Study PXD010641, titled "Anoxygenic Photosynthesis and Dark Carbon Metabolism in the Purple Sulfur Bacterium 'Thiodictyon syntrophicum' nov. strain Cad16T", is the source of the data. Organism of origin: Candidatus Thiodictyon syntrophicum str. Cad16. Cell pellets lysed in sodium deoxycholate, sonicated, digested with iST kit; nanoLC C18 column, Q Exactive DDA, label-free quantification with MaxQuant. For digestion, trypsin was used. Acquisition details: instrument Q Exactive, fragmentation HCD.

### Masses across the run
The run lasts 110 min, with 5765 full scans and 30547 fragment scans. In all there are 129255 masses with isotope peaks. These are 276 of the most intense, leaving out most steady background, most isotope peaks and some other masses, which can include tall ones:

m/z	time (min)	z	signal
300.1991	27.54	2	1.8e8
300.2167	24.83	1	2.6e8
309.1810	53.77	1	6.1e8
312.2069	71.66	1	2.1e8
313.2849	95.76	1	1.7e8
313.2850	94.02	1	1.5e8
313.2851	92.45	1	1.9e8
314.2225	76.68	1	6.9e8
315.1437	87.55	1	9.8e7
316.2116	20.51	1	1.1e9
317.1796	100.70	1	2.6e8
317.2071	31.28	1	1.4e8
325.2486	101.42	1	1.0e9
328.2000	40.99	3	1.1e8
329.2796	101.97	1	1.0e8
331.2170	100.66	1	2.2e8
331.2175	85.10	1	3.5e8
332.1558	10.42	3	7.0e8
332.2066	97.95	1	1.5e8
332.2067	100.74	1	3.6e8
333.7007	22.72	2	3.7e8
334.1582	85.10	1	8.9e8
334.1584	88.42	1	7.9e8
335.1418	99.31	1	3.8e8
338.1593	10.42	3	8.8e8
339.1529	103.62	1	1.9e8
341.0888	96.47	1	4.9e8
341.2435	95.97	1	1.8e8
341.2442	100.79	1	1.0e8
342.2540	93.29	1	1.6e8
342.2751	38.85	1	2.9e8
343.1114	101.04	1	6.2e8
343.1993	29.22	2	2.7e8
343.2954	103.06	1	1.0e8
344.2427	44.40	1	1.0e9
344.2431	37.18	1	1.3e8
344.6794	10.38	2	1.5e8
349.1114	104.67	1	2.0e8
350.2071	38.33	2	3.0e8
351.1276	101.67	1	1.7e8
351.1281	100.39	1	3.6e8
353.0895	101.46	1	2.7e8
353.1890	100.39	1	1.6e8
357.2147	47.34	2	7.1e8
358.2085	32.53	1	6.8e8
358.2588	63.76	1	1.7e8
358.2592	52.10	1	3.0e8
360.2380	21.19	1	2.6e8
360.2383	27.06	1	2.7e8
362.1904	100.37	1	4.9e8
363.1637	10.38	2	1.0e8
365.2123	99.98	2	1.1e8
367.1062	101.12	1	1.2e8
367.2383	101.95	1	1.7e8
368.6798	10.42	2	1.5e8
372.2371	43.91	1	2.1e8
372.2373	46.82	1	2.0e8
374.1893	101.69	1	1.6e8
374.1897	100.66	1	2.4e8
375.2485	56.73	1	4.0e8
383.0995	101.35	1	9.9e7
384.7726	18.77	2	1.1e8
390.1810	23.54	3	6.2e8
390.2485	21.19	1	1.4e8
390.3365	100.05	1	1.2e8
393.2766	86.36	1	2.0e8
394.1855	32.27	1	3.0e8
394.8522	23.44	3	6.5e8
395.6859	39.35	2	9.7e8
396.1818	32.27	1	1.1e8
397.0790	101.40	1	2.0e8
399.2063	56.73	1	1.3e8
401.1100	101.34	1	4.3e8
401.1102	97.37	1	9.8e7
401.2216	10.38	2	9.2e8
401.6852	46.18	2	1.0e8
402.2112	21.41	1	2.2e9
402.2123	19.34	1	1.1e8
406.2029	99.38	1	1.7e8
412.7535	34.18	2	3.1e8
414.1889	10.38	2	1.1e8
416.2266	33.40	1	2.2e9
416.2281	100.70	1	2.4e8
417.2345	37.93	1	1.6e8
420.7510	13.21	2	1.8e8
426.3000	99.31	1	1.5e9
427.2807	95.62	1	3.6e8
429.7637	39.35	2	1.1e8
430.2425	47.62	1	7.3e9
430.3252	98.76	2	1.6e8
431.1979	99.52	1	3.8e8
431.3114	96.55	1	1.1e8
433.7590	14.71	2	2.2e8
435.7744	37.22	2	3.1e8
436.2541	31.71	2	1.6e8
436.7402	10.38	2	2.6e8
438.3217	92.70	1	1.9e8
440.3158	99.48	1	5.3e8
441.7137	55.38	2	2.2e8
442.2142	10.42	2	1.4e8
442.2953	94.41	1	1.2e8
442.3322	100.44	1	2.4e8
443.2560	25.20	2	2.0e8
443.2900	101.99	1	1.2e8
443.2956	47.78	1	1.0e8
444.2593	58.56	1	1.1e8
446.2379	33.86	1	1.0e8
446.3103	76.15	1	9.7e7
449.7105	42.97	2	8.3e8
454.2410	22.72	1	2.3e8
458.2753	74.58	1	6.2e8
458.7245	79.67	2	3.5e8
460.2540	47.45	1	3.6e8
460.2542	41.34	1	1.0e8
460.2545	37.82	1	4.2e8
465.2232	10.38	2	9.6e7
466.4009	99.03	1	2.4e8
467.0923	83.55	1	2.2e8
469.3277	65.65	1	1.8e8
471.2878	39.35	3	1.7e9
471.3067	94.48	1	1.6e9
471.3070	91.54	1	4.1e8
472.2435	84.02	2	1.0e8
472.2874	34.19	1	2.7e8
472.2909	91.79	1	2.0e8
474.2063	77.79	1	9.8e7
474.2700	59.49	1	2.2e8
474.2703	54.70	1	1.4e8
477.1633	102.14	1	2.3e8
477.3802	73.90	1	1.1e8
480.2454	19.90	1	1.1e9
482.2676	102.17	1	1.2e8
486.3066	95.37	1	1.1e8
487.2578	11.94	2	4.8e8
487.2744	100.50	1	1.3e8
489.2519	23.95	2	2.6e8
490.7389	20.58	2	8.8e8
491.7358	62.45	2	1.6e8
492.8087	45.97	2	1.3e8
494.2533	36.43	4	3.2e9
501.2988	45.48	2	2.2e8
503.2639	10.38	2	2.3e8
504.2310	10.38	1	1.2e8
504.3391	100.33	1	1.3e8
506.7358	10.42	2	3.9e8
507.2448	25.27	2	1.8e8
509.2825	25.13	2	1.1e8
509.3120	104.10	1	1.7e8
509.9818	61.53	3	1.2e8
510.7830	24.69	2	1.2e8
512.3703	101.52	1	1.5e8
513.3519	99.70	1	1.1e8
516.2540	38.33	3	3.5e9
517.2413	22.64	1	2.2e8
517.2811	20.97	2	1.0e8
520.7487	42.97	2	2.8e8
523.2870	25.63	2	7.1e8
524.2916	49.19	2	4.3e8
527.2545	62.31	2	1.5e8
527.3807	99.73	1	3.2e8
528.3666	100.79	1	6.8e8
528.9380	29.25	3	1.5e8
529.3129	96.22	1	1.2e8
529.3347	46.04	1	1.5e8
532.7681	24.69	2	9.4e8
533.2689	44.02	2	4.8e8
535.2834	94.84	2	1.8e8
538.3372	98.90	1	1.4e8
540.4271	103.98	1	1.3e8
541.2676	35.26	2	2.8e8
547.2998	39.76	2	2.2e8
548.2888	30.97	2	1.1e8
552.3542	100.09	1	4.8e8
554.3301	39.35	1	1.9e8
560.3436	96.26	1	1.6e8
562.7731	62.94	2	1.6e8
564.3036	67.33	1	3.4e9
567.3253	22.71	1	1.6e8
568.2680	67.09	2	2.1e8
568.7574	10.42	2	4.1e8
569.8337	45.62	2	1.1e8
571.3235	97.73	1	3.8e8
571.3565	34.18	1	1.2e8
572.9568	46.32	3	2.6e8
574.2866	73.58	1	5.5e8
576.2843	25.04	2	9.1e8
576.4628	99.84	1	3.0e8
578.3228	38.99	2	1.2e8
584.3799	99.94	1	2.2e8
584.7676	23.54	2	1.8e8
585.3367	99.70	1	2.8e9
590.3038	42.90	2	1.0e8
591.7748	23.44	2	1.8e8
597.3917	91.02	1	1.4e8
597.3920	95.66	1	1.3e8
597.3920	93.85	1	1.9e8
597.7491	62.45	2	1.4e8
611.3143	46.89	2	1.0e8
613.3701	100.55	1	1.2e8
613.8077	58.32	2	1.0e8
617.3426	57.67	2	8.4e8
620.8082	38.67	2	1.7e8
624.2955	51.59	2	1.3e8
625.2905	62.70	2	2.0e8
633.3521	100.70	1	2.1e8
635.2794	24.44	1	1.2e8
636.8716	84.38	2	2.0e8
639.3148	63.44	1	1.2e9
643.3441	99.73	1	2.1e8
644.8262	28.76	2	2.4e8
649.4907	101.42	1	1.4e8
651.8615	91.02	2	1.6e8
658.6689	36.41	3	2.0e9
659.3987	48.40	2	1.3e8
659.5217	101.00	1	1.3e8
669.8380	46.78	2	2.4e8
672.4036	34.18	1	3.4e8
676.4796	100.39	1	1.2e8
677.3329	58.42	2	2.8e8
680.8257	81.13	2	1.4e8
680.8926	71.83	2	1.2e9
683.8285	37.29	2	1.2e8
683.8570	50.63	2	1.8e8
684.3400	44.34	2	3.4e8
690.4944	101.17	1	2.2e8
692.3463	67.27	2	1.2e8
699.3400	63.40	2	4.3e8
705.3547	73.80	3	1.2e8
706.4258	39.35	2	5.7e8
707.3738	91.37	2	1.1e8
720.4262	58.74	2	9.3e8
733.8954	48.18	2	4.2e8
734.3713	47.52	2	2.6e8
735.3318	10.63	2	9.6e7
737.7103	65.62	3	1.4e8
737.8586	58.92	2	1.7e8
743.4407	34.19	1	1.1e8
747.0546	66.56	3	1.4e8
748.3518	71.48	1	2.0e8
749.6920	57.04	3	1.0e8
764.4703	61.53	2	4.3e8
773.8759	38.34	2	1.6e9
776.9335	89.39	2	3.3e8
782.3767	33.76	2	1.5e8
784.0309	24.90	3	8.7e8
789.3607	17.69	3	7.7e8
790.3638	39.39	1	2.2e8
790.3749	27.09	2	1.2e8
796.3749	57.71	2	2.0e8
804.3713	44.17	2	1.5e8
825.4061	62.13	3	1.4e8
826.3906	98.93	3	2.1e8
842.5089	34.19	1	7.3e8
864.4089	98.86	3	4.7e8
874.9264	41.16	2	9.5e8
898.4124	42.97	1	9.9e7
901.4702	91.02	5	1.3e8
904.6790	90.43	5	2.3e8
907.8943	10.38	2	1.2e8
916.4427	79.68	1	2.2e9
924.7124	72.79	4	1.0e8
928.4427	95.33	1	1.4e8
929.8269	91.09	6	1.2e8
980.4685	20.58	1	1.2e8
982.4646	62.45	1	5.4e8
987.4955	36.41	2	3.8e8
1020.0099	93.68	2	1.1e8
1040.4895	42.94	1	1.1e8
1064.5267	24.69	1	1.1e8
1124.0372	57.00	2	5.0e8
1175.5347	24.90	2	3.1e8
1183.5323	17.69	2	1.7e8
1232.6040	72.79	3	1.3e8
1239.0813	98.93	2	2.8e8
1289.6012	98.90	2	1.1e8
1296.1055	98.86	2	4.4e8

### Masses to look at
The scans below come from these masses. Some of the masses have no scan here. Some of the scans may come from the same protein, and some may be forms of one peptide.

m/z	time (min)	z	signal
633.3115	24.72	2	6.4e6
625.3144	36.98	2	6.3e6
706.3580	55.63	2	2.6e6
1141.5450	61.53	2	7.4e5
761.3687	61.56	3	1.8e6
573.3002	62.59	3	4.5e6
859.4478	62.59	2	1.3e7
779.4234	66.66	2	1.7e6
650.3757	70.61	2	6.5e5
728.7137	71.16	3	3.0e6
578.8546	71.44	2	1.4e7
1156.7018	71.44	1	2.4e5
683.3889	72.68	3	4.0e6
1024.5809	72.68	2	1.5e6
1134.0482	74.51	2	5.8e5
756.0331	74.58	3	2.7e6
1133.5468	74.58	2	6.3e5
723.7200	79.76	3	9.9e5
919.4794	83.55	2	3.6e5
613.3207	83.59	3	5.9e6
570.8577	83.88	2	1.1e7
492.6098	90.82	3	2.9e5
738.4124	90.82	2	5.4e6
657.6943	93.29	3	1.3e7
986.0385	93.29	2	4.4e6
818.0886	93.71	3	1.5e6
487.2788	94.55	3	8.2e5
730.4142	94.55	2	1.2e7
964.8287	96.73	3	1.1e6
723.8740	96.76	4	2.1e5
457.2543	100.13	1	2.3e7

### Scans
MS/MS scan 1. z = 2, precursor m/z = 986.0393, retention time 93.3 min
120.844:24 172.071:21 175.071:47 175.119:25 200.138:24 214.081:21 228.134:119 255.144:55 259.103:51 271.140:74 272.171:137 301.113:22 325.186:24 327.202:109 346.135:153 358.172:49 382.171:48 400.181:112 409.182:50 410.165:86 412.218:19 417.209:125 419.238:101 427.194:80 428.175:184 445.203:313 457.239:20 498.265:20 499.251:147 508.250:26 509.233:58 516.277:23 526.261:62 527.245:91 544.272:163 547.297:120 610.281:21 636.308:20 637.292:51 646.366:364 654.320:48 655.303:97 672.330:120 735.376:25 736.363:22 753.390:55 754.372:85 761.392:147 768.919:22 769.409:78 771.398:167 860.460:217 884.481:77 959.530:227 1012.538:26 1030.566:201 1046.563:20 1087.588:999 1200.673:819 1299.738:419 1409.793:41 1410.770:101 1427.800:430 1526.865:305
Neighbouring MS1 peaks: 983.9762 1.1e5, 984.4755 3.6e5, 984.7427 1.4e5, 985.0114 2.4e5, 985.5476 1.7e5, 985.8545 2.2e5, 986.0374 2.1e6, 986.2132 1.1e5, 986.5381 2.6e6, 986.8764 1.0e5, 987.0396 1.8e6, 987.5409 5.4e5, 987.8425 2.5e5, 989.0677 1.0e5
Fragment annotation: 172.071: internal-GN | 175.071: b2 | 175.119: y1 | 200.138: internal-VQ-CO | 214.081: b3-H2O | 228.134: internal-VQ | 255.144: y2-NH3 | 259.103: internal-SGN | 271.140: internal-GNV | 272.171: y2 | 327.202: internal-VVQ | 346.135: b4 | 358.172: internal-SGNV | 417.209: a5 | 419.238: y3 | 427.194: b5-H2O | 428.175: b5-NH3 | 445.203: b5 | 516.277: a6 | 526.261: b6-H2O | 527.245: b6-NH3 | 544.272: b6 | 547.297: y4 | 646.366: y5 | 654.320: b7-H2O | 655.303: b7-NH3 | 672.330: b7 | 753.390: b8-H2O | 754.372: b8-NH3 | 761.392: y6 | 771.398: b8 | 860.460: y7 | 884.481: b9 | 959.530: y8 | 1012.538: b11 | 1030.566: y9 | 1087.588: y10 | 1200.673: y11 | 1299.738: y12 | 1409.793: y13-H2O | 1410.770: y13-NH3 | 1427.800: y13 | 1526.865: y14
Best match: SSGNVVQVIGAVVDVQFPR, high, 99%

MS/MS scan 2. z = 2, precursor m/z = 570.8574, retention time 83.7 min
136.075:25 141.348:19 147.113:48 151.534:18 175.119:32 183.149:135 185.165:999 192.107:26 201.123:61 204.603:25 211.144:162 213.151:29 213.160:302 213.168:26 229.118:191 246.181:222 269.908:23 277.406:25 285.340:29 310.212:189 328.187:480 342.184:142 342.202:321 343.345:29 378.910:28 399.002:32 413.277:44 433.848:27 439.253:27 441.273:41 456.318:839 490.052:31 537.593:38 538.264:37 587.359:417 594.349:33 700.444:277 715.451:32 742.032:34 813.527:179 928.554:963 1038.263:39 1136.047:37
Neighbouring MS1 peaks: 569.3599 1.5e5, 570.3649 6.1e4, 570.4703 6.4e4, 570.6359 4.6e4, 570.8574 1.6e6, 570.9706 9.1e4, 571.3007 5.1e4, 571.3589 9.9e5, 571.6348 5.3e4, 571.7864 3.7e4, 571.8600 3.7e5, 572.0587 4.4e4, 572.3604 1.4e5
Fragment annotation: 147.113: y1 | 183.149: internal-PI-CO | 185.165: a2 | 201.123: internal-ID-CO | 211.144: internal-PI | 213.160: b2 | 229.118: internal-ID | 246.181: y2 | 310.212: internal-PIV | 328.187: b3 | 342.184: internal-IMP | 342.202: internal-IDL | 413.277: a4 | 441.273: b4 | 456.318: y4 | 587.359: y5 | 700.444: y6 | 813.527: y7 | 928.554: y8
Best match: VIDLIMPIVK, high, 99%

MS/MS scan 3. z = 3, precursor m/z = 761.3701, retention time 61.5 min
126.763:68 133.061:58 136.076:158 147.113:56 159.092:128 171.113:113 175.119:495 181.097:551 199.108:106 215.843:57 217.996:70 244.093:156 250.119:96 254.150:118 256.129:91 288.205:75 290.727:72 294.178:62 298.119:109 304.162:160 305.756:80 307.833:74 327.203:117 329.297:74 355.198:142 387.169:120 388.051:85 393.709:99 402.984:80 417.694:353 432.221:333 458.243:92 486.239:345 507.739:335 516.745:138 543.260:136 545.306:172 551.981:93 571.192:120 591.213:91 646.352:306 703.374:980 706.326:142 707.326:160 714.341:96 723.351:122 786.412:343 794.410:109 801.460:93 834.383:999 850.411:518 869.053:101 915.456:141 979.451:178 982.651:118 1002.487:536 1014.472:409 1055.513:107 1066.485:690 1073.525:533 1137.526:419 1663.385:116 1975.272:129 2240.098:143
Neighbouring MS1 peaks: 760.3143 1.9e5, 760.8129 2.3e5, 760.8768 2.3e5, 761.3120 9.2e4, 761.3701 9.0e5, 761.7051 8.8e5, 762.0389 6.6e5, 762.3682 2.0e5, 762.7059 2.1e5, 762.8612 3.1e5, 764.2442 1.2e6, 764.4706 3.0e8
Fragment annotation: 136.076: imm. Y | 171.113: internal-AV | 175.119: y1 | 181.097: internal-PT-H2O | 199.108: internal-PT | 256.129: internal-PSA | 298.119: b3-H2O | 304.162: y2 | 355.198: internal-PSAV | 387.169: b4 | 432.221: y3 | 458.243: a5 | 486.239: b5 | 543.260: b6 | 545.306: y4 | 646.352: y5 | 703.374: y6 | 706.326: b7 | 786.412: y7-CH4SO | 834.383: b8 | 850.411: y7 | 915.456: y8-CH4SO | 979.451: y8 | 1002.487: y9-CH4SO | 1014.472: b10-H2O | 1066.485: y9 | 1073.525: y10-CH4SO | 1137.526: y10
Best match: MPSAVGYQPTLASEM(ox)GTLQER, fairly high, 90%

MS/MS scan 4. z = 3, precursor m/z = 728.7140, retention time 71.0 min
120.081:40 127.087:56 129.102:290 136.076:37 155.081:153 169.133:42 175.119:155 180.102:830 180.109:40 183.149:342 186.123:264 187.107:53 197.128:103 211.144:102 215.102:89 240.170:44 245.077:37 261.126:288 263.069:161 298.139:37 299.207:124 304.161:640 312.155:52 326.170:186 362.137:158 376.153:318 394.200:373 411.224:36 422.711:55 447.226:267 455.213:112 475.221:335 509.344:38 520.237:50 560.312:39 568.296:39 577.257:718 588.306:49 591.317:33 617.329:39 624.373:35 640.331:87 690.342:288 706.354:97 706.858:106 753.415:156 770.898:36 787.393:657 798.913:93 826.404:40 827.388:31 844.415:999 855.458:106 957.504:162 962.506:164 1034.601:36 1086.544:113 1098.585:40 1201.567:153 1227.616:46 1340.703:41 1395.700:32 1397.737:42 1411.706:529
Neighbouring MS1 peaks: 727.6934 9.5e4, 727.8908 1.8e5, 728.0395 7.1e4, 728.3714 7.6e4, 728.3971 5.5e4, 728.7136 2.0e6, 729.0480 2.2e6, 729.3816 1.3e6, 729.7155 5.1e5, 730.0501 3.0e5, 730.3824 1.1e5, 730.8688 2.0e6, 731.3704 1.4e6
Fragment annotation: 127.087: internal-GP-CO | 155.081: internal-GP | 175.119: y1 | 183.149: internal-PI-CO | 186.123: internal-GK | 187.107: internal-DV-CO | 197.128: b2-CH4SO | 211.144: internal-PI | 215.102: internal-DV | 245.077: internal-DE | 261.126: b2 | 263.069: internal-M(ox)D | 299.207: internal-LGK | 304.161: y2 | 312.155: b3-CH4SO | 326.170: internal-PID | 362.137: internal-M(ox)DV | 376.153: b3 | 394.200: y7++ | 411.224: b4-CH4SO | 422.711: y8++ | 447.226: a4 | 455.213: internal-PIDE | 475.221: b4 | 520.237: y4 | 560.312: a5 | 568.296: internal-PIDEL | 577.257: y5 | 588.306: b5 | 690.342: y6 | 706.354: y13++ | 706.858: y13++ isotope | 787.393: y7 | 798.913: y15++ | 826.404: y8-H2O | 827.388: y8-NH3 | 844.415: y8 | 855.458: y16++ | 957.504: y9 | 962.506: y18++ | 1086.544: y10 | 1098.585: b10 | 1201.567: y11 | 1340.703: b12 | 1397.737: b13 | 1411.706: y13
Best match: IM(ox)DVLGKPIDELGPIGTDER, high, 99%

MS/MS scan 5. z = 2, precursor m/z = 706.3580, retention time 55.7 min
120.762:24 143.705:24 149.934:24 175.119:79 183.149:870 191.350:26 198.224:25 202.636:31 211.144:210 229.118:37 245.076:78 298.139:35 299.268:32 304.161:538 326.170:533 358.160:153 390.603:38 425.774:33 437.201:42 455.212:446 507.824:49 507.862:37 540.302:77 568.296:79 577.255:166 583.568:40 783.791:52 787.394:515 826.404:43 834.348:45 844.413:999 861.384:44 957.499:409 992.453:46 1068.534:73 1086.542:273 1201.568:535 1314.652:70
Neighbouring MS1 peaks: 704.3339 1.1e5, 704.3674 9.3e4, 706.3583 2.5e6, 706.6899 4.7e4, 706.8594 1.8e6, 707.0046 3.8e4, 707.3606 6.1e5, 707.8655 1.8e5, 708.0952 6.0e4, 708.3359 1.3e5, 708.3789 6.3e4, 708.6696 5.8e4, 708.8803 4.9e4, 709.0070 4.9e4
Relative to scan 4, the neutral mass is about 772.42 Da lighter. Shared peaks include scan 4's y1, y2, y5, y7, y8, y9, y10 and y11. Moved by the same mass: that scan's b10 to 326.170 (b3 here), b12 to 568.296 (b5 here).
Fragment annotation: 175.119: y1 | 183.149: a2 | 211.144: b2 | 229.118: internal-ID | 245.076: internal-DE | 304.161: y2 | 326.170: b3 | 358.160: internal-IDE | 437.201: b4-H2O | 455.212: b4 | 540.302: a5 | 568.296: b5 | 577.255: y5 | 787.394: y7 | 826.404: y8-H2O | 844.413: y8 | 957.499: y9 | 1068.534: y10-H2O | 1086.542: y10 | 1201.568: y11 | 1314.652: y12
Best match: PIDELGPIGTDER, high, 99%

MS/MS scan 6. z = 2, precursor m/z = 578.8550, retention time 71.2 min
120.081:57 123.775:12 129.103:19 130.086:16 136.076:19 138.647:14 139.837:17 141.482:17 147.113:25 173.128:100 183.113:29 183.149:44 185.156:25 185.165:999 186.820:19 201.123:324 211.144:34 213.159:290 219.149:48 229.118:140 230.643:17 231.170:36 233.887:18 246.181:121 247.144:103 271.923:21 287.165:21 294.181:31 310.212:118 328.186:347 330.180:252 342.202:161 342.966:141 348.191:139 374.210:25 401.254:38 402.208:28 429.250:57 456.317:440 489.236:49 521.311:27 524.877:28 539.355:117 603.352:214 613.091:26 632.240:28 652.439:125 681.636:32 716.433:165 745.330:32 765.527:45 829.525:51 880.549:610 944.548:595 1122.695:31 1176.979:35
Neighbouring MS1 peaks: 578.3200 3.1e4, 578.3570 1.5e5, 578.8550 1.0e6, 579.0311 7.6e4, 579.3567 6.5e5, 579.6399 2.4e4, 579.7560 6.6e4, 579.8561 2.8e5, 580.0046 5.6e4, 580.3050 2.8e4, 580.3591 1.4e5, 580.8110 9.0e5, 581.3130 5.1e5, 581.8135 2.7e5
Relative to scan 2, this peptide measures about 16.00 Da heavier. Recurring here: that scan's b2, b3, y1, y2 and y4. Shifted by that mass: that scan's y5 to 603.352, y6 to 716.433, y7 to 829.525, y8 to 944.548.
Fragment annotation: 129.103: y1-H2O | 130.086: y1-NH3 | 147.113: y1 | 183.149: internal-PI-CO | 185.165: a2 | 201.123: internal-ID-CO | 211.144: internal-PI | 213.159: b2 | 229.118: internal-ID | 246.181: y2 | 310.212: internal-PIV | 328.186: b3 | 342.202: internal-IDL | 374.210: internal-LIM(ox) | 456.317: y4 | 489.236: internal-DLIM(ox) | 539.355: y5-CH4SO | 603.352: y5 | 652.439: y6-CH4SO | 716.433: y6 | 765.527: y7-CH4SO | 829.525: y7 | 880.549: y8-CH4SO | 944.548: y8
Best match: VIDLIM(ox)PIVK, high, 99%

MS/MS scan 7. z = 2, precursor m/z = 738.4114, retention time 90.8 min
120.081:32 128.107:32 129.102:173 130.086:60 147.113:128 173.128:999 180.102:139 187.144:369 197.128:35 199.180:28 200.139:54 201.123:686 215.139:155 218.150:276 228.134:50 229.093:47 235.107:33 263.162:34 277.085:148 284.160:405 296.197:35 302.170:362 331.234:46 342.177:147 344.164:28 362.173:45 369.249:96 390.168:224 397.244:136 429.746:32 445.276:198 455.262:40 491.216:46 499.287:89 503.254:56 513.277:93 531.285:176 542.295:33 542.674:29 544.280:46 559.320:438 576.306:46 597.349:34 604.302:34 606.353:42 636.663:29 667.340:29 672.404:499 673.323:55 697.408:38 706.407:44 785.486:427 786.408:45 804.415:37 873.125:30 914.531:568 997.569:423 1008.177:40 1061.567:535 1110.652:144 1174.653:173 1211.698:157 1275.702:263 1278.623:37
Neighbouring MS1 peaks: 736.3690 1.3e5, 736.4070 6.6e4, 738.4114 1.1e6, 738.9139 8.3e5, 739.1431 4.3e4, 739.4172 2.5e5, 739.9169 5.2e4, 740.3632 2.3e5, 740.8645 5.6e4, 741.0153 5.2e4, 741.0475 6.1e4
Fragment annotation: 129.102: y1-H2O | 130.086: y1-NH3 | 147.113: y1 | 173.128: a2 | 187.144: internal-TL-CO | 197.128: internal-TL-H2O | 200.139: y2-H2O | 201.123: b2 | 215.139: internal-TL | 218.150: y2 | 228.134: internal-IN | 229.093: internal-NN | 277.085: internal-M(ox)E | 284.160: b3-H2O | 302.170: b3 | 331.234: y3 | 342.177: internal-INN | 344.164: internal-TLM(ox)-H2O | 362.173: internal-TLM(ox) | 390.168: internal-LM(ox)E | 397.244: b4-H2O | 445.276: y4 | 455.262: internal-LINN | 491.216: internal-TLM(ox)E | 499.287: y9-CH4SO++ | 503.254: internal-LM(ox)EL | 531.285: y9++ | 542.295: y5-NH3 | 544.280: b5-H2O | 559.320: y5 | 672.404: y6 | 673.323: b6-H2O | 706.407: precursor-CH4SO++ | 785.486: y7 | 786.408: b7-H2O | 804.415: b7 | 914.531: y8 | 997.569: y9-CH4SO | 1061.567: y9 | 1110.652: y10-CH4SO | 1174.653: y10 | 1211.698: y11-CH4SO | 1275.702: y11
Best match: TVTLM(ox)ELINNIAK, high, 99%

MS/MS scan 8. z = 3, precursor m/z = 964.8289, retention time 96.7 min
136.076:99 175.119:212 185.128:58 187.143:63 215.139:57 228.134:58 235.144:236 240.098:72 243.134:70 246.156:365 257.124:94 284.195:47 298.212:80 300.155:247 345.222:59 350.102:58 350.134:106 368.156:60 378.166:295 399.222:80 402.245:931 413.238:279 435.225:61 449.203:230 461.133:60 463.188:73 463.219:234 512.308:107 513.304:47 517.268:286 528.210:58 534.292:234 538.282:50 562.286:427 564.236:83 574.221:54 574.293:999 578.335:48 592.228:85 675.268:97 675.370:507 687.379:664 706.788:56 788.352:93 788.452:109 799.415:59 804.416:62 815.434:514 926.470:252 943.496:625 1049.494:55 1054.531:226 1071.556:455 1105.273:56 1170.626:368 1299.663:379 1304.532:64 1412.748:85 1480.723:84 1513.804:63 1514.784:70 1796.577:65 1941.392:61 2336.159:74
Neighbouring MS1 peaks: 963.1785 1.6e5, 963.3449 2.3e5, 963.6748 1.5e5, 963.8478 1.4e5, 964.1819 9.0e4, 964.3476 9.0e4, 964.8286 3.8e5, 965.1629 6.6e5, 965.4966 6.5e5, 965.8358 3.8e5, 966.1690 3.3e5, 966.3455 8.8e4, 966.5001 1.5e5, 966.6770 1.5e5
Fragment annotation: 136.076: imm. Y | 175.119: y1 | 185.128: internal-AL | 187.143: internal-LT-CO | 215.139: internal-LT | 228.134: internal-VQ | 235.144: a2 | 243.134: internal-IE | 246.156: y2 | 257.124: internal-QQ | 298.212: internal-ALI | 300.155: internal-DAL | 345.222: y3 | 350.102: internal-SM(ox)D | 350.134: internal-YDA | 378.166: b3 | 402.245: y4 | 413.238: internal-DALI | 449.203: b4 | 463.188: internal-SM(ox)DL | 463.219: internal-YDAL | 517.268: y5 | 534.292: a5 | 562.286: b5 | 574.293: y6 | 675.370: b6 | 687.379: y7 | 788.452: b7 | 815.434: y8 | 926.470: y9-NH3 | 943.496: y9 | 1054.531: y10-NH3 | 1071.556: y10 | 1170.626: y11 | 1299.663: y12 | 1412.748: y13 | 1480.723: b13 | 1513.804: y14
Best match: VYDALIIESM(ox)DLTLEVQQQLGDGVAR, high, 99%

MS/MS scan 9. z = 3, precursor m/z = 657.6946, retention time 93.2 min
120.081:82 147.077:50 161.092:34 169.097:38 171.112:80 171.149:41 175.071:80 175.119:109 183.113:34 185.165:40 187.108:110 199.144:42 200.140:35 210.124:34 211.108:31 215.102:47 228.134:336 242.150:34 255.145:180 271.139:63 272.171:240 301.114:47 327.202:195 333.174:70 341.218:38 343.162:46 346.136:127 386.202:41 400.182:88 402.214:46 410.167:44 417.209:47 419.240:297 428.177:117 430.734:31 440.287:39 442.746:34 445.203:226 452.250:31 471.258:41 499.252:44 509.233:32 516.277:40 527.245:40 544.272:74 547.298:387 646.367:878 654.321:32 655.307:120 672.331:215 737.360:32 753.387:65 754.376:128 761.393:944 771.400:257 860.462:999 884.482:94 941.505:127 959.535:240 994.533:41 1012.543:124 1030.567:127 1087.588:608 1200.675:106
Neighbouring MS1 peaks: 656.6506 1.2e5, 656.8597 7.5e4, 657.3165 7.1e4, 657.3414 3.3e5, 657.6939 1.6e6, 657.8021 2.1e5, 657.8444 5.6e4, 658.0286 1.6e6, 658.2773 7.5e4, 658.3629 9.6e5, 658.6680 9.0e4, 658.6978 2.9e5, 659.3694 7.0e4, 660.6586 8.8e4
Same neutral mass as scan 1, at another charge and at about the same time. Recurring here: that scan's y4, y5, y6, y7, y8, y9, y10 and y11.
Fragment annotation: 120.081: imm. F | 147.077: a2 | 171.112: internal-IG | 171.149: internal-VV-CO | 175.071: b2 | 175.119: y1 | 187.108: internal-VD-CO | 199.144: internal-VV | 200.140: internal-VQ-CO | 210.124: y3++ | 215.102: internal-VD | 228.134: internal-VQ | 242.150: internal-IGA | 255.145: y2-NH3 | 271.139: internal-GNV | 272.171: y2 | 327.202: internal-VVQ | 341.218: internal-QVI | 343.162: internal-DVQ | 346.136: b4 | 402.214: y3-NH3 | 417.209: a5 | 419.240: y3 | 428.177: b5-NH3 | 430.734: y7++ | 440.287: internal-VQVI | 445.203: b5 | 471.258: y8-H2O++ | 516.277: a6 | 527.245: b6-NH3 | 544.272: b6 | 547.298: y4 | 646.367: y5 | 654.321: b7-H2O | 655.307: b7-NH3 | 672.331: b7 | 753.387: b8-H2O | 754.376: b8-NH3 | 761.393: y6 | 771.400: b8 | 860.462: y7 | 884.482: b9 | 941.505: b10 | 959.535: y8 | 994.533: b11-H2O | 1012.543: b11 | 1030.567: y9 | 1087.588: y10 | 1200.675: y11
Best match: SSGNVVQVIGAVVDVQFPR, high, 99%

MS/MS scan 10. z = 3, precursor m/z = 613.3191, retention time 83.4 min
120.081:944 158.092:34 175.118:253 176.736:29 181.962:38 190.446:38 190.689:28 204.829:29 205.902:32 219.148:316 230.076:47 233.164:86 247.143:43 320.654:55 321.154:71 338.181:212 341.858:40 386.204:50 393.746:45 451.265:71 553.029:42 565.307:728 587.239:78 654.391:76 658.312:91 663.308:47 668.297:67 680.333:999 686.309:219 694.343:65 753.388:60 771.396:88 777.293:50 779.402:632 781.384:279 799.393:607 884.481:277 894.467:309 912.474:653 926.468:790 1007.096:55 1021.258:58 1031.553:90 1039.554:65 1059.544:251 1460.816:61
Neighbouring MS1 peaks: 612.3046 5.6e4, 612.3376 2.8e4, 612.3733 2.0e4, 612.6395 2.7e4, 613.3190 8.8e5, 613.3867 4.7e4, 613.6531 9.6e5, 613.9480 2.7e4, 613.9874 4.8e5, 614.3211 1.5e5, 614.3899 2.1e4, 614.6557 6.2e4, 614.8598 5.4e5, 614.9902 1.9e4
Fragment annotation: 120.081: imm. F | 158.092: y1-NH3 | 175.118: y1 | 219.148: internal-FV-CO | 230.076: internal-DN | 247.143: internal-FV | 321.154: y2-NH3 | 338.181: y2 | 451.265: y3 | 565.307: y4 | 587.239: b5 | 658.312: a6 | 663.308: y5-NH3 | 668.297: b6-H2O | 680.333: y5 | 686.309: b6 | 694.343: b12++ | 771.396: a7 | 779.402: y6 | 781.384: b7-H2O | 799.393: b7 | 884.481: a8 | 894.467: b8-H2O | 912.474: b8 | 926.468: y7 | 1031.553: a9 | 1039.554: y8 | 1059.544: b9
Best match: EEGRDVLLFVDNIYR, high, 99%

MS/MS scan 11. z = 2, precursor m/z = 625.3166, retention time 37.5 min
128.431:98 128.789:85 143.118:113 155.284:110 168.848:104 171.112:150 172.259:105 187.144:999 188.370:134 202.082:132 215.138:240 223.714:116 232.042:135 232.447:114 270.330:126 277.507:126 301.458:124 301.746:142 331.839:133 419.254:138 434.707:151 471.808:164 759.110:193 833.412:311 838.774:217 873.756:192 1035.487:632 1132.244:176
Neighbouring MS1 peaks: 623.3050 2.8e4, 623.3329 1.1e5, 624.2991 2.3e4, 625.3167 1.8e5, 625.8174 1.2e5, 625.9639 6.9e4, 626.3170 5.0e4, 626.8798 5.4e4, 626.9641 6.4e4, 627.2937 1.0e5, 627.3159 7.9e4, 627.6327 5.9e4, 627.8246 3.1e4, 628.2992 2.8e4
Fragment annotation: 187.144: a2 | 215.138: b2 | 833.412: y8 | 1035.487: y10
Best match: TIAMGSTDGLQR, low, 60%

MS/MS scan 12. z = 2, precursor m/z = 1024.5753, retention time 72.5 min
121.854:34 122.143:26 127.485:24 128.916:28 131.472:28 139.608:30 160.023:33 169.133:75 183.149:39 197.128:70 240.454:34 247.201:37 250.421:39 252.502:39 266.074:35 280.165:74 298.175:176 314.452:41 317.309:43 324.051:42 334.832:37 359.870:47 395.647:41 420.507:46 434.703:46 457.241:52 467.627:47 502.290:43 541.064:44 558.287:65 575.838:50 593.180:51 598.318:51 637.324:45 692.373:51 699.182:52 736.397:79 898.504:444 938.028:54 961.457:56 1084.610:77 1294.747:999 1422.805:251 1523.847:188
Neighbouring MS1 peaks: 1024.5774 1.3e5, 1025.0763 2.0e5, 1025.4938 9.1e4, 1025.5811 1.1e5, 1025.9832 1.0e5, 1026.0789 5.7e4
Fragment annotation: 169.133: internal-VP-CO | 197.128: internal-VP | 280.165: internal-PVT-H2O | 298.175: internal-PVT | 736.397: b9-H2O | 898.504: y9 | 938.028: y20-NH3++ | 1084.610: y11 | 1294.747: y13 | 1422.805: y15 | 1523.847: y16
Best match: GVPVTATGAPISVPVGQATLGR, low, 60%

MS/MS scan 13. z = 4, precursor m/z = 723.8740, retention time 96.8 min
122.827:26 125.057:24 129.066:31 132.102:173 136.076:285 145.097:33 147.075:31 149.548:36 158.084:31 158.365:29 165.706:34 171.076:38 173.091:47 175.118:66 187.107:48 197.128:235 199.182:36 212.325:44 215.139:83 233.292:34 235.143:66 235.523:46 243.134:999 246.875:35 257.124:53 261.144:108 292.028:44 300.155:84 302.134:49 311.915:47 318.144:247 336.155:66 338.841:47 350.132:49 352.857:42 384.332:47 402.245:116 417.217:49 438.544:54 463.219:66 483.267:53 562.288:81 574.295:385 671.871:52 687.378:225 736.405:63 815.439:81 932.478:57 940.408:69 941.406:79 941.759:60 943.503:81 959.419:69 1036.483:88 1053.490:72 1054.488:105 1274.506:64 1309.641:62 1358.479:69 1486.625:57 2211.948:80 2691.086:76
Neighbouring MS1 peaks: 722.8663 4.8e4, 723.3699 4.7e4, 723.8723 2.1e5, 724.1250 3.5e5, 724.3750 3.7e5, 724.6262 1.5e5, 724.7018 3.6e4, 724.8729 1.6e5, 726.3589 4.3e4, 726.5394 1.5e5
The same neutral mass as scan 8, in a different charge state and at about the same time. The peaks in common include that scan's b5, y1, y4, y6, y7, y8 and y9.
Fragment annotation: 136.076: imm. Y | 175.118: y1 | 235.143: a2 | 300.155: internal-DAL | 350.132: internal-YDA | 402.245: y4 | 463.219: internal-YDAL | 562.288: b5 | 574.295: y6 | 687.378: y7 | 815.439: y8 | 943.503: y9
Best match: VYDALIIESM(ox)DLTLEVQQQLGDGVAR, fairly high, 90%

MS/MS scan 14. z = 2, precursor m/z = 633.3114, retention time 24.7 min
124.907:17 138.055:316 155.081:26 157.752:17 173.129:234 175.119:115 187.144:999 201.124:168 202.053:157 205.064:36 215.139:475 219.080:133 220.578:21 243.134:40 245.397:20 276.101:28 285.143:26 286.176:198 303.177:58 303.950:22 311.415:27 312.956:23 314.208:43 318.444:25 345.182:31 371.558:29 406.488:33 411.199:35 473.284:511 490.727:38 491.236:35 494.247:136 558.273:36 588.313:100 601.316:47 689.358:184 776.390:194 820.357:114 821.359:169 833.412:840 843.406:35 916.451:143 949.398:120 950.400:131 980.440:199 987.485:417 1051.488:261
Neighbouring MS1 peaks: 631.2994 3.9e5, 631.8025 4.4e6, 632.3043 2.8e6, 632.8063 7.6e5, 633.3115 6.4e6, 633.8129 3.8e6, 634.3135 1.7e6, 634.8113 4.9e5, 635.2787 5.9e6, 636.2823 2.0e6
Fragment annotation: 175.119: y1 | 187.144: a2 | 205.064: internal-M(ox)G | 215.139: b2 | 219.080: internal-AM(ox) | 276.101: internal-AM(ox)G | 286.176: b3 | 303.177: y2 | 345.182: y6++ | 473.284: y4 | 490.727: y9++ | 588.313: y5 | 601.316: precursor-CH4SO++ | 689.358: y6 | 776.390: y7 | 833.412: y8 | 916.451: y9-CH4SO | 980.440: y9 | 987.485: y10-CH4SO | 1051.488: y10
Best match: TIAM(ox)GSTDGLQR, high, 99%

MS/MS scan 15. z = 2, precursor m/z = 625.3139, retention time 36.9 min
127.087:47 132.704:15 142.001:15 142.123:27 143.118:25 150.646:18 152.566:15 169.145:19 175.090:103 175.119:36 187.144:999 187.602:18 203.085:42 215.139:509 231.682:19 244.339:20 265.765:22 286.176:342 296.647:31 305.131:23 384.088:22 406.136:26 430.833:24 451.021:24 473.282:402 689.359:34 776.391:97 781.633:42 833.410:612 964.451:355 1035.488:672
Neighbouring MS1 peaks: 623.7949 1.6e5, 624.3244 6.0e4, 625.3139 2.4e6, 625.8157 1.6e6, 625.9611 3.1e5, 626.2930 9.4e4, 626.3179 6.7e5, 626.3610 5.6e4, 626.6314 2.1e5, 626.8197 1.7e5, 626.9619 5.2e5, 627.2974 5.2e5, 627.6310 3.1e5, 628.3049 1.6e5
Compared with scan 14, this peptide measures about 16.00 Da lighter. The peaks in common include scan 14's b2, b3, y1, y4, y6, y7 and y8. Shifted by that mass: that scan's y9 to 964.451, y10 to 1035.488.
Fragment annotation: 175.090: internal-AM-CO | 175.119: y1 | 187.144: a2 | 203.085: internal-AM | 215.139: b2 | 286.176: b3 | 473.282: y4 | 689.359: y6 | 776.391: y7 | 833.410: y8 | 964.451: y9 | 1035.488: y10
Best match: TIAMGSTDGLQR, high, 99%

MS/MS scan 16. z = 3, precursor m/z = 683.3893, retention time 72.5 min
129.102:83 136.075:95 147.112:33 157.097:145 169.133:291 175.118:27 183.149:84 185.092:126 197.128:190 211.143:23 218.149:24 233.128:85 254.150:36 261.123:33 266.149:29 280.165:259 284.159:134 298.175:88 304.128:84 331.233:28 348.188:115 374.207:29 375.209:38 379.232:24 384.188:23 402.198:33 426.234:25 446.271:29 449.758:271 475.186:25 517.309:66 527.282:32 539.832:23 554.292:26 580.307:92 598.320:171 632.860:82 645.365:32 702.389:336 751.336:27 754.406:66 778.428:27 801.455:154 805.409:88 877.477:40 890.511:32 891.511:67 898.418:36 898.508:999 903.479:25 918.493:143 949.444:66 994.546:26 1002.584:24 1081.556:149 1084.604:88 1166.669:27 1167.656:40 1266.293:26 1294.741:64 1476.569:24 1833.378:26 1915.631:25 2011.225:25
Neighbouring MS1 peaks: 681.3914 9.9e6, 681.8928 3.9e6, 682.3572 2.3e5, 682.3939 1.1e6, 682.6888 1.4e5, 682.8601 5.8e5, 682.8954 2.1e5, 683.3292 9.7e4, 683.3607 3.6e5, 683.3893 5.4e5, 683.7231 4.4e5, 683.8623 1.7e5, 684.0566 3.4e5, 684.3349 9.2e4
Fragment annotation: 129.102: a2 | 157.097: b2 | 169.133: internal-VP-CO | 175.118: y1 | 183.149: internal-PI-CO | 197.128: internal-VP | 211.143: internal-PI | 254.150: b3 | 266.149: internal-SVP-H2O | 280.165: internal-PVT-H2O | 284.159: internal-SVP | 298.175: internal-PVT | 446.271: y4 | 449.758: y9++ | 517.309: y5 | 527.282: internal-PVTATG | 554.292: internal-PVGQAT | 645.365: y6 | 702.389: y7 | 754.406: b9 | 801.455: y8 | 898.508: y9 | 1084.604: y11 | 1294.741: y13
Best match: GVPVTATGAPISVPVGQATLGR, high, 99%

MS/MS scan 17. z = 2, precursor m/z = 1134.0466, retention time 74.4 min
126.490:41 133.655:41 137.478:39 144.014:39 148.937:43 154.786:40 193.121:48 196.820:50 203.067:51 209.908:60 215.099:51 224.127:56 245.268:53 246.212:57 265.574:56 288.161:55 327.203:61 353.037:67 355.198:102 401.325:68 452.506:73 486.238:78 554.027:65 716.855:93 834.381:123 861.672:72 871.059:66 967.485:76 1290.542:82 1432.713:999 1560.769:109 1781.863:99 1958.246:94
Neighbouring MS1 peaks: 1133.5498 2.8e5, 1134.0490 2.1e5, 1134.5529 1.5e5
Fragment annotation: 355.198: internal-PSAV | 486.238: b5 | 716.855: y13++ | 834.381: b8 | 1432.713: y13 | 1560.769: y14
Best match: MPSAVGYQPTLASEMGTLQER picked at isotope +1, low, 60%

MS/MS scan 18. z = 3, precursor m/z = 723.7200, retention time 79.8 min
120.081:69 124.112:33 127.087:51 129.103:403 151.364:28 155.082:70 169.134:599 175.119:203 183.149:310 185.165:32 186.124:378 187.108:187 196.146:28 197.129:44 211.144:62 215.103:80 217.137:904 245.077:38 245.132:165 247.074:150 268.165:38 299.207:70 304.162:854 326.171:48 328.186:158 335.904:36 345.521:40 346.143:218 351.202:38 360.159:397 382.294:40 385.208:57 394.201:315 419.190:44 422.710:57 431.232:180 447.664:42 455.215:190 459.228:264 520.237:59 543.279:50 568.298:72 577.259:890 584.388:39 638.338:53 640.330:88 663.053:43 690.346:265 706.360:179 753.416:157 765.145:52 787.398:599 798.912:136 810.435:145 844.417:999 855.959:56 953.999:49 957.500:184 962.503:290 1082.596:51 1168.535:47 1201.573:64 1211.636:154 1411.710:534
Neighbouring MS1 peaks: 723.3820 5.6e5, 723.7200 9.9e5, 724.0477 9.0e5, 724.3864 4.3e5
Fragment annotation: 127.087: internal-GP-CO | 155.082: internal-GP | 175.119: y1 | 183.149: internal-PI-CO | 186.124: internal-GK | 187.108: internal-DV-CO | 211.144: internal-PI | 215.103: internal-DV | 217.137: a2 | 245.077: internal-DE | 245.132: b2 | 247.074: internal-MD | 268.165: internal-LGP | 299.207: internal-LGK | 304.162: y2 | 326.171: internal-PID | 328.186: internal-DVL | 346.143: internal-MDV | 360.159: b3 | 385.208: internal-DVLG | 394.201: y7++ | 419.190: y3 | 422.710: y8++ | 431.232: a4 | 455.215: internal-PIDE | 459.228: b4 | 520.237: y4 | 568.298: internal-PIDEL | 577.259: y5 | 690.346: y6 | 706.360: y13++ | 787.398: y7 | 798.912: y15++ | 844.417: y8 | 953.999: y18-NH3++ | 957.500: y9 | 962.503: y18++ | 1082.596: b10 | 1201.573: y11 | 1211.636: b11 | 1411.710: y13
Best match: IMDVLGKPIDELGPIGTDER picked at isotope +1, fairly high, 90%

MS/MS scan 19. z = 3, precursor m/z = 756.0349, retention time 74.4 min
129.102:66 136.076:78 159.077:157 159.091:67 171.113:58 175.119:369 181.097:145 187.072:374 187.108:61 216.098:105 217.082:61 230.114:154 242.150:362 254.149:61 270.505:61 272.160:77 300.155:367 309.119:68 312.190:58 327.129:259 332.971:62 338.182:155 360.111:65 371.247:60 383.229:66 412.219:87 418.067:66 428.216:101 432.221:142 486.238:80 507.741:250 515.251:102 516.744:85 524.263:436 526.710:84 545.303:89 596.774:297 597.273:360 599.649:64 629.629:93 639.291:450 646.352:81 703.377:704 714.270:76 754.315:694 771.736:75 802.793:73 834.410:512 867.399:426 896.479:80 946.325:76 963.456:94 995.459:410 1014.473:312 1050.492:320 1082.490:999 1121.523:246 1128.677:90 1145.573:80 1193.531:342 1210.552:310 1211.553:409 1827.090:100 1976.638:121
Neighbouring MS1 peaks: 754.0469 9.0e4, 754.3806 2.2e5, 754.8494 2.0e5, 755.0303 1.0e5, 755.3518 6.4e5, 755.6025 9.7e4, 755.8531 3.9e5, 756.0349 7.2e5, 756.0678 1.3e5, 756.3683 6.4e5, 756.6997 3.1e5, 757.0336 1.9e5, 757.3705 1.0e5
Relative to scan 3, the neutral mass is about 16.01 Da lighter. Recurring here: that scan's b5, y1, y3, y4, y5 and y6. Moved by the same mass: that scan's y7 to 834.410, y8 to 963.456, y9 to 1050.492, y10 to 1121.523.
Fragment annotation: 136.076: imm. Y | 175.119: y1 | 254.149: internal-LAS-H2O | 272.160: internal-LAS | 312.190: internal-PTL | 383.229: internal-PTLA | 412.219: internal-PSAVG | 432.221: y3 | 486.238: b5 | 516.744: y9-H2O++ | 545.303: y4 | 646.352: y5 | 703.377: y6 | 834.410: y7 | 963.456: y8 | 1014.473: b10-H2O | 1050.492: y9 | 1121.523: y10 | 1145.573: b11
Best match: MPSAVGYQPTLASEMGTLQER, high, 99%

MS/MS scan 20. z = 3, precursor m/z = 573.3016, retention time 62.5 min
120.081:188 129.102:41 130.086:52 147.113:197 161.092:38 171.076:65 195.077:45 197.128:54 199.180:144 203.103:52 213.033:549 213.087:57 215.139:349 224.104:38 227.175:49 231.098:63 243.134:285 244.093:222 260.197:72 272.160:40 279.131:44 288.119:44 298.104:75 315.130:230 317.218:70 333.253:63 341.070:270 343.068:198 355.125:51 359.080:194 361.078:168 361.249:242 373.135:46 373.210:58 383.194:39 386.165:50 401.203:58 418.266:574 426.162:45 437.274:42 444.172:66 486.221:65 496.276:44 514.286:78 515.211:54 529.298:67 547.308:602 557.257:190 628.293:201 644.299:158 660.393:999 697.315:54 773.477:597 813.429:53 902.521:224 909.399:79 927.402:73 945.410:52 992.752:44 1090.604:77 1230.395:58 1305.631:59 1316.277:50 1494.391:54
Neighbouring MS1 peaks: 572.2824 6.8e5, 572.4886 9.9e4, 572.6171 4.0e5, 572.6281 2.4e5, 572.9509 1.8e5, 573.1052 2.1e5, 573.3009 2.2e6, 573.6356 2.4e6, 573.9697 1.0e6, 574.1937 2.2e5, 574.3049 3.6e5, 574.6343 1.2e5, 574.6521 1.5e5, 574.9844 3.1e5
Fragment annotation: 129.102: y1-H2O | 130.086: y1-NH3 | 147.113: y1 | 199.180: internal-IL-CO | 203.103: internal-TE-CO | 213.087: internal-TE-H2O | 215.139: a2 | 227.175: internal-IL | 231.098: internal-TE | 243.134: b2 | 244.093: internal-DQ | 260.197: y2 | 272.160: internal-TGI | 288.119: internal-ETG | 315.130: internal-DQA | 317.218: y3 | 355.125: internal-EDQ-H2O | 373.135: internal-EDQ | 386.165: internal-DQAA | 401.203: internal-LETG | 418.266: y4 | 444.172: internal-EDQA | 486.221: b4 | 529.298: y5-H2O | 547.308: y5 | 557.257: b5 | 628.293: b6 | 660.393: y6 | 697.315: b7-H2O | 773.477: y7 | 902.521: y8 | 927.402: b9-H2O | 945.410: b9 | 1090.604: y10
Best match: LEDQAASTEILETGIK, high, 99%

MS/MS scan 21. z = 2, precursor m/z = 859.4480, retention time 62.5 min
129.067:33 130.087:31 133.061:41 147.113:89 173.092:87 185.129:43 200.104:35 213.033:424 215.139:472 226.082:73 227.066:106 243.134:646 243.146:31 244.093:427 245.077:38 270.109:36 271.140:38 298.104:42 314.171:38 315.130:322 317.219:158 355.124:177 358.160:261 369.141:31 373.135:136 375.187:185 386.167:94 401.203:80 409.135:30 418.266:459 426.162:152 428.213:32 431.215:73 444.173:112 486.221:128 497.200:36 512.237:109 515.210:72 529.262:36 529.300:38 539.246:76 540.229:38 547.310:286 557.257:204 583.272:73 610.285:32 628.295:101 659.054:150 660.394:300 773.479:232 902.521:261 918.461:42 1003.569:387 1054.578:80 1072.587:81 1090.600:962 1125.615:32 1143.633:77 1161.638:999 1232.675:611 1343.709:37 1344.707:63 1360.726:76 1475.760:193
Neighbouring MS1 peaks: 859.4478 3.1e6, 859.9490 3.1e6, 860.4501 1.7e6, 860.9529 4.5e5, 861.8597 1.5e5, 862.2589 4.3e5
The same neutral mass as scan 20, at another charge and at about the same time. Shared peaks include scan 20's y1, y3, y4, y5, y6, y7, y8 and y10.
Fragment annotation: 130.087: y1-NH3 | 147.113: y1 | 200.104: internal-QA | 215.139: a2 | 227.066: internal-ED-H2O | 243.134: b2 | 244.093: internal-DQ | 245.077: internal-ED | 271.140: internal-QAA | 315.130: internal-DQA | 317.219: y3 | 355.124: internal-EDQ-H2O | 358.160: b3 | 373.135: internal-EDQ | 386.167: internal-DQAA | 401.203: internal-LETG | 418.266: y4 | 431.215: internal-STEI | 444.173: internal-EDQA | 486.221: b4 | 529.262: a5 | 529.300: y5-H2O | 539.246: b5-H2O | 540.229: b5-NH3 | 547.310: y5 | 557.257: b5 | 610.285: b6-H2O | 628.295: b6 | 660.394: y6 | 773.479: y7 | 902.521: y8 | 1003.569: y9 | 1072.587: y10-H2O | 1090.600: y10 | 1143.633: y11-H2O | 1161.638: y11 | 1232.675: y12 | 1343.709: y13-NH3 | 1360.726: y13 | 1475.760: y14
Best match: LEDQAASTEILETGIK, high, 99%

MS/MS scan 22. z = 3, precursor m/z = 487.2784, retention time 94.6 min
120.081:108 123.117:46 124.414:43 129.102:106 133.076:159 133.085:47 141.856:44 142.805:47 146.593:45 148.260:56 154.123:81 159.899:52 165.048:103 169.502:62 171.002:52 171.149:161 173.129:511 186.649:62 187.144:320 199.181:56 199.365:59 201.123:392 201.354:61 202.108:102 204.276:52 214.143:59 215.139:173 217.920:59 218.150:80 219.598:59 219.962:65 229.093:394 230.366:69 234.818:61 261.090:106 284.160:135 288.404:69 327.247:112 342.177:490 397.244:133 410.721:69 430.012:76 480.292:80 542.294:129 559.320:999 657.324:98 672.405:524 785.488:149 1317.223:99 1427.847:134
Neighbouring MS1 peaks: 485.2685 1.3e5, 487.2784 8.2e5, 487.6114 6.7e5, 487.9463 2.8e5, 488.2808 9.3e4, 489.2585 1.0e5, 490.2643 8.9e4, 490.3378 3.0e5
Compared with scan 7, the neutral mass is about 15.99 Da lighter. The peaks in common include that scan's b2, y2, y5, y6 and y7.
Fragment annotation: 129.102: y1-H2O | 173.129: a2 | 187.144: internal-TL-CO | 201.123: b2 | 215.139: internal-TL | 218.150: y2 | 229.093: internal-NN | 261.090: internal-ME | 284.160: b3-H2O | 342.177: internal-INN | 397.244: b4-H2O | 542.294: y5-NH3 | 559.320: y5 | 657.324: b6-H2O | 672.405: y6 | 785.488: y7
Best match: TVTLMELINNIAK, fairly high, 90%

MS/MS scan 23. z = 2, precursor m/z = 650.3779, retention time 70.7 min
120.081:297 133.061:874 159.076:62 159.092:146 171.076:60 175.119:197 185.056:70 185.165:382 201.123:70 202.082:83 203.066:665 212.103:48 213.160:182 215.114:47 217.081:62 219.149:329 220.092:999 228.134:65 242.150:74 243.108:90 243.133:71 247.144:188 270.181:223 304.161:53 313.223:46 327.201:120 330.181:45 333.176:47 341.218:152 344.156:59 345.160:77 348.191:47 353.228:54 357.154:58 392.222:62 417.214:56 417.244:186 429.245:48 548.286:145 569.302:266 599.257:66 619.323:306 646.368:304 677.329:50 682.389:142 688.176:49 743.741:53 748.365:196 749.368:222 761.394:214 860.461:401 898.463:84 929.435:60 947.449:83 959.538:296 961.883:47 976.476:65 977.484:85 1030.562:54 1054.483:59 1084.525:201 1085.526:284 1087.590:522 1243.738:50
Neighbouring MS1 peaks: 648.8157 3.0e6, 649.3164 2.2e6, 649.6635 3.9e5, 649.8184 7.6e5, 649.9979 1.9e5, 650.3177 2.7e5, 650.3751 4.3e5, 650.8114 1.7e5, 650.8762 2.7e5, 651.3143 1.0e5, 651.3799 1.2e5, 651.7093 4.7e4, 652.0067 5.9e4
Compared with scan 9, the neutral mass is about 671.32 Da lighter. Shared peaks include that scan's y1, y5, y6, y7, y8, y9 and y10. Moved by the same mass: scan 9's b9 to 213.160 (b2 here), b10 to 270.181 (b3 here), b11 to 341.218 (b4 here).
Fragment annotation: 120.081: imm. F | 175.119: y1 | 185.165: a2 | 213.160: b2 | 228.134: internal-GAV | 242.150: internal-IGA | 270.181: b3 | 313.223: a4 | 327.201: internal-GAVV | 341.218: b4 | 646.368: y5 | 761.394: y6 | 860.461: y7 | 959.538: y8 | 1030.562: y9 | 1087.590: y10
Best match: VIGAVVDVQFPR, high, 99%

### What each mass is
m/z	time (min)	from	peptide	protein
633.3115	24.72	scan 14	TIAM(ox)GSTDGLQR	atpD
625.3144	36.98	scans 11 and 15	TIAMGSTDGLQR	atpD
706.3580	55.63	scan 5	PIDELGPIGTDER	atpD
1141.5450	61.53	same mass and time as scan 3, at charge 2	MPSAVGYQPTLASEM(ox)GTLQER	atpD
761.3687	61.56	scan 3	MPSAVGYQPTLASEM(ox)GTLQER	atpD
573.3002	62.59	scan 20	LEDQAASTEILETGIK	atpD
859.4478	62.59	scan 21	LEDQAASTEILETGIK	atpD
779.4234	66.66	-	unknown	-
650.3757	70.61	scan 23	VIGAVVDVQFPR	atpD
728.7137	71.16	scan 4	IM(ox)DVLGKPIDELGPIGTDER	atpD
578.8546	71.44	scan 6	VIDLIM(ox)PIVK	atpD
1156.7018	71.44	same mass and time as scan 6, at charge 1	VIDLIM(ox)PIVK	atpD
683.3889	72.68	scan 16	GVPVTATGAPISVPVGQATLGR	atpD
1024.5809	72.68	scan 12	GVPVTATGAPISVPVGQATLGR (uncertain)	atpD, if the peptide is right
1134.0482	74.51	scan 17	MPSAVGYQPTLASEMGTLQER picked at isotope +1 (uncertain)	atpD, if the peptide is right
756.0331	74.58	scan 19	MPSAVGYQPTLASEMGTLQER	atpD
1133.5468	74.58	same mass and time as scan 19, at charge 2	MPSAVGYQPTLASEMGTLQER	atpD
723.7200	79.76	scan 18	IMDVLGKPIDELGPIGTDER picked at isotope +1	atpD
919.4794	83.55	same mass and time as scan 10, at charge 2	EEGRDVLLFVDNIYR	atpD
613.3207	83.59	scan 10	EEGRDVLLFVDNIYR	atpD
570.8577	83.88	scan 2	VIDLIMPIVK	atpD
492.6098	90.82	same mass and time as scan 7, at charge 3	TVTLM(ox)ELINNIAK	atpD
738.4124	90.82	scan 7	TVTLM(ox)ELINNIAK	atpD
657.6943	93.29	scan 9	SSGNVVQVIGAVVDVQFPR	atpD
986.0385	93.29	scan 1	SSGNVVQVIGAVVDVQFPR	atpD
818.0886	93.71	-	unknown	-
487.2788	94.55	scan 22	TVTLMELINNIAK	atpD
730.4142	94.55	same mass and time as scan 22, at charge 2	TVTLMELINNIAK	atpD
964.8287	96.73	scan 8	VYDALIIESM(ox)DLTLEVQQQLGDGVAR	atpD
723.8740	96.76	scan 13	VYDALIIESM(ox)DLTLEVQQQLGDGVAR	atpD
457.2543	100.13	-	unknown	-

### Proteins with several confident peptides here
- Scans 1, 2, 3, 4, 5, 6, 7, 8, 9, 10, 13, 14, 15, 16, 18, 19, 20, 21, 22 and 23: 12 peptides of ATP synthase subunit beta (atpD, A0A2K8UHI3, Candidatus Thiodictyon). These scans cover residues 2-20, 26-105, 115-140, 155-167, 231-245 and 260-280 of its 460 residues. Scans 11, 12 and 17 may belong here too.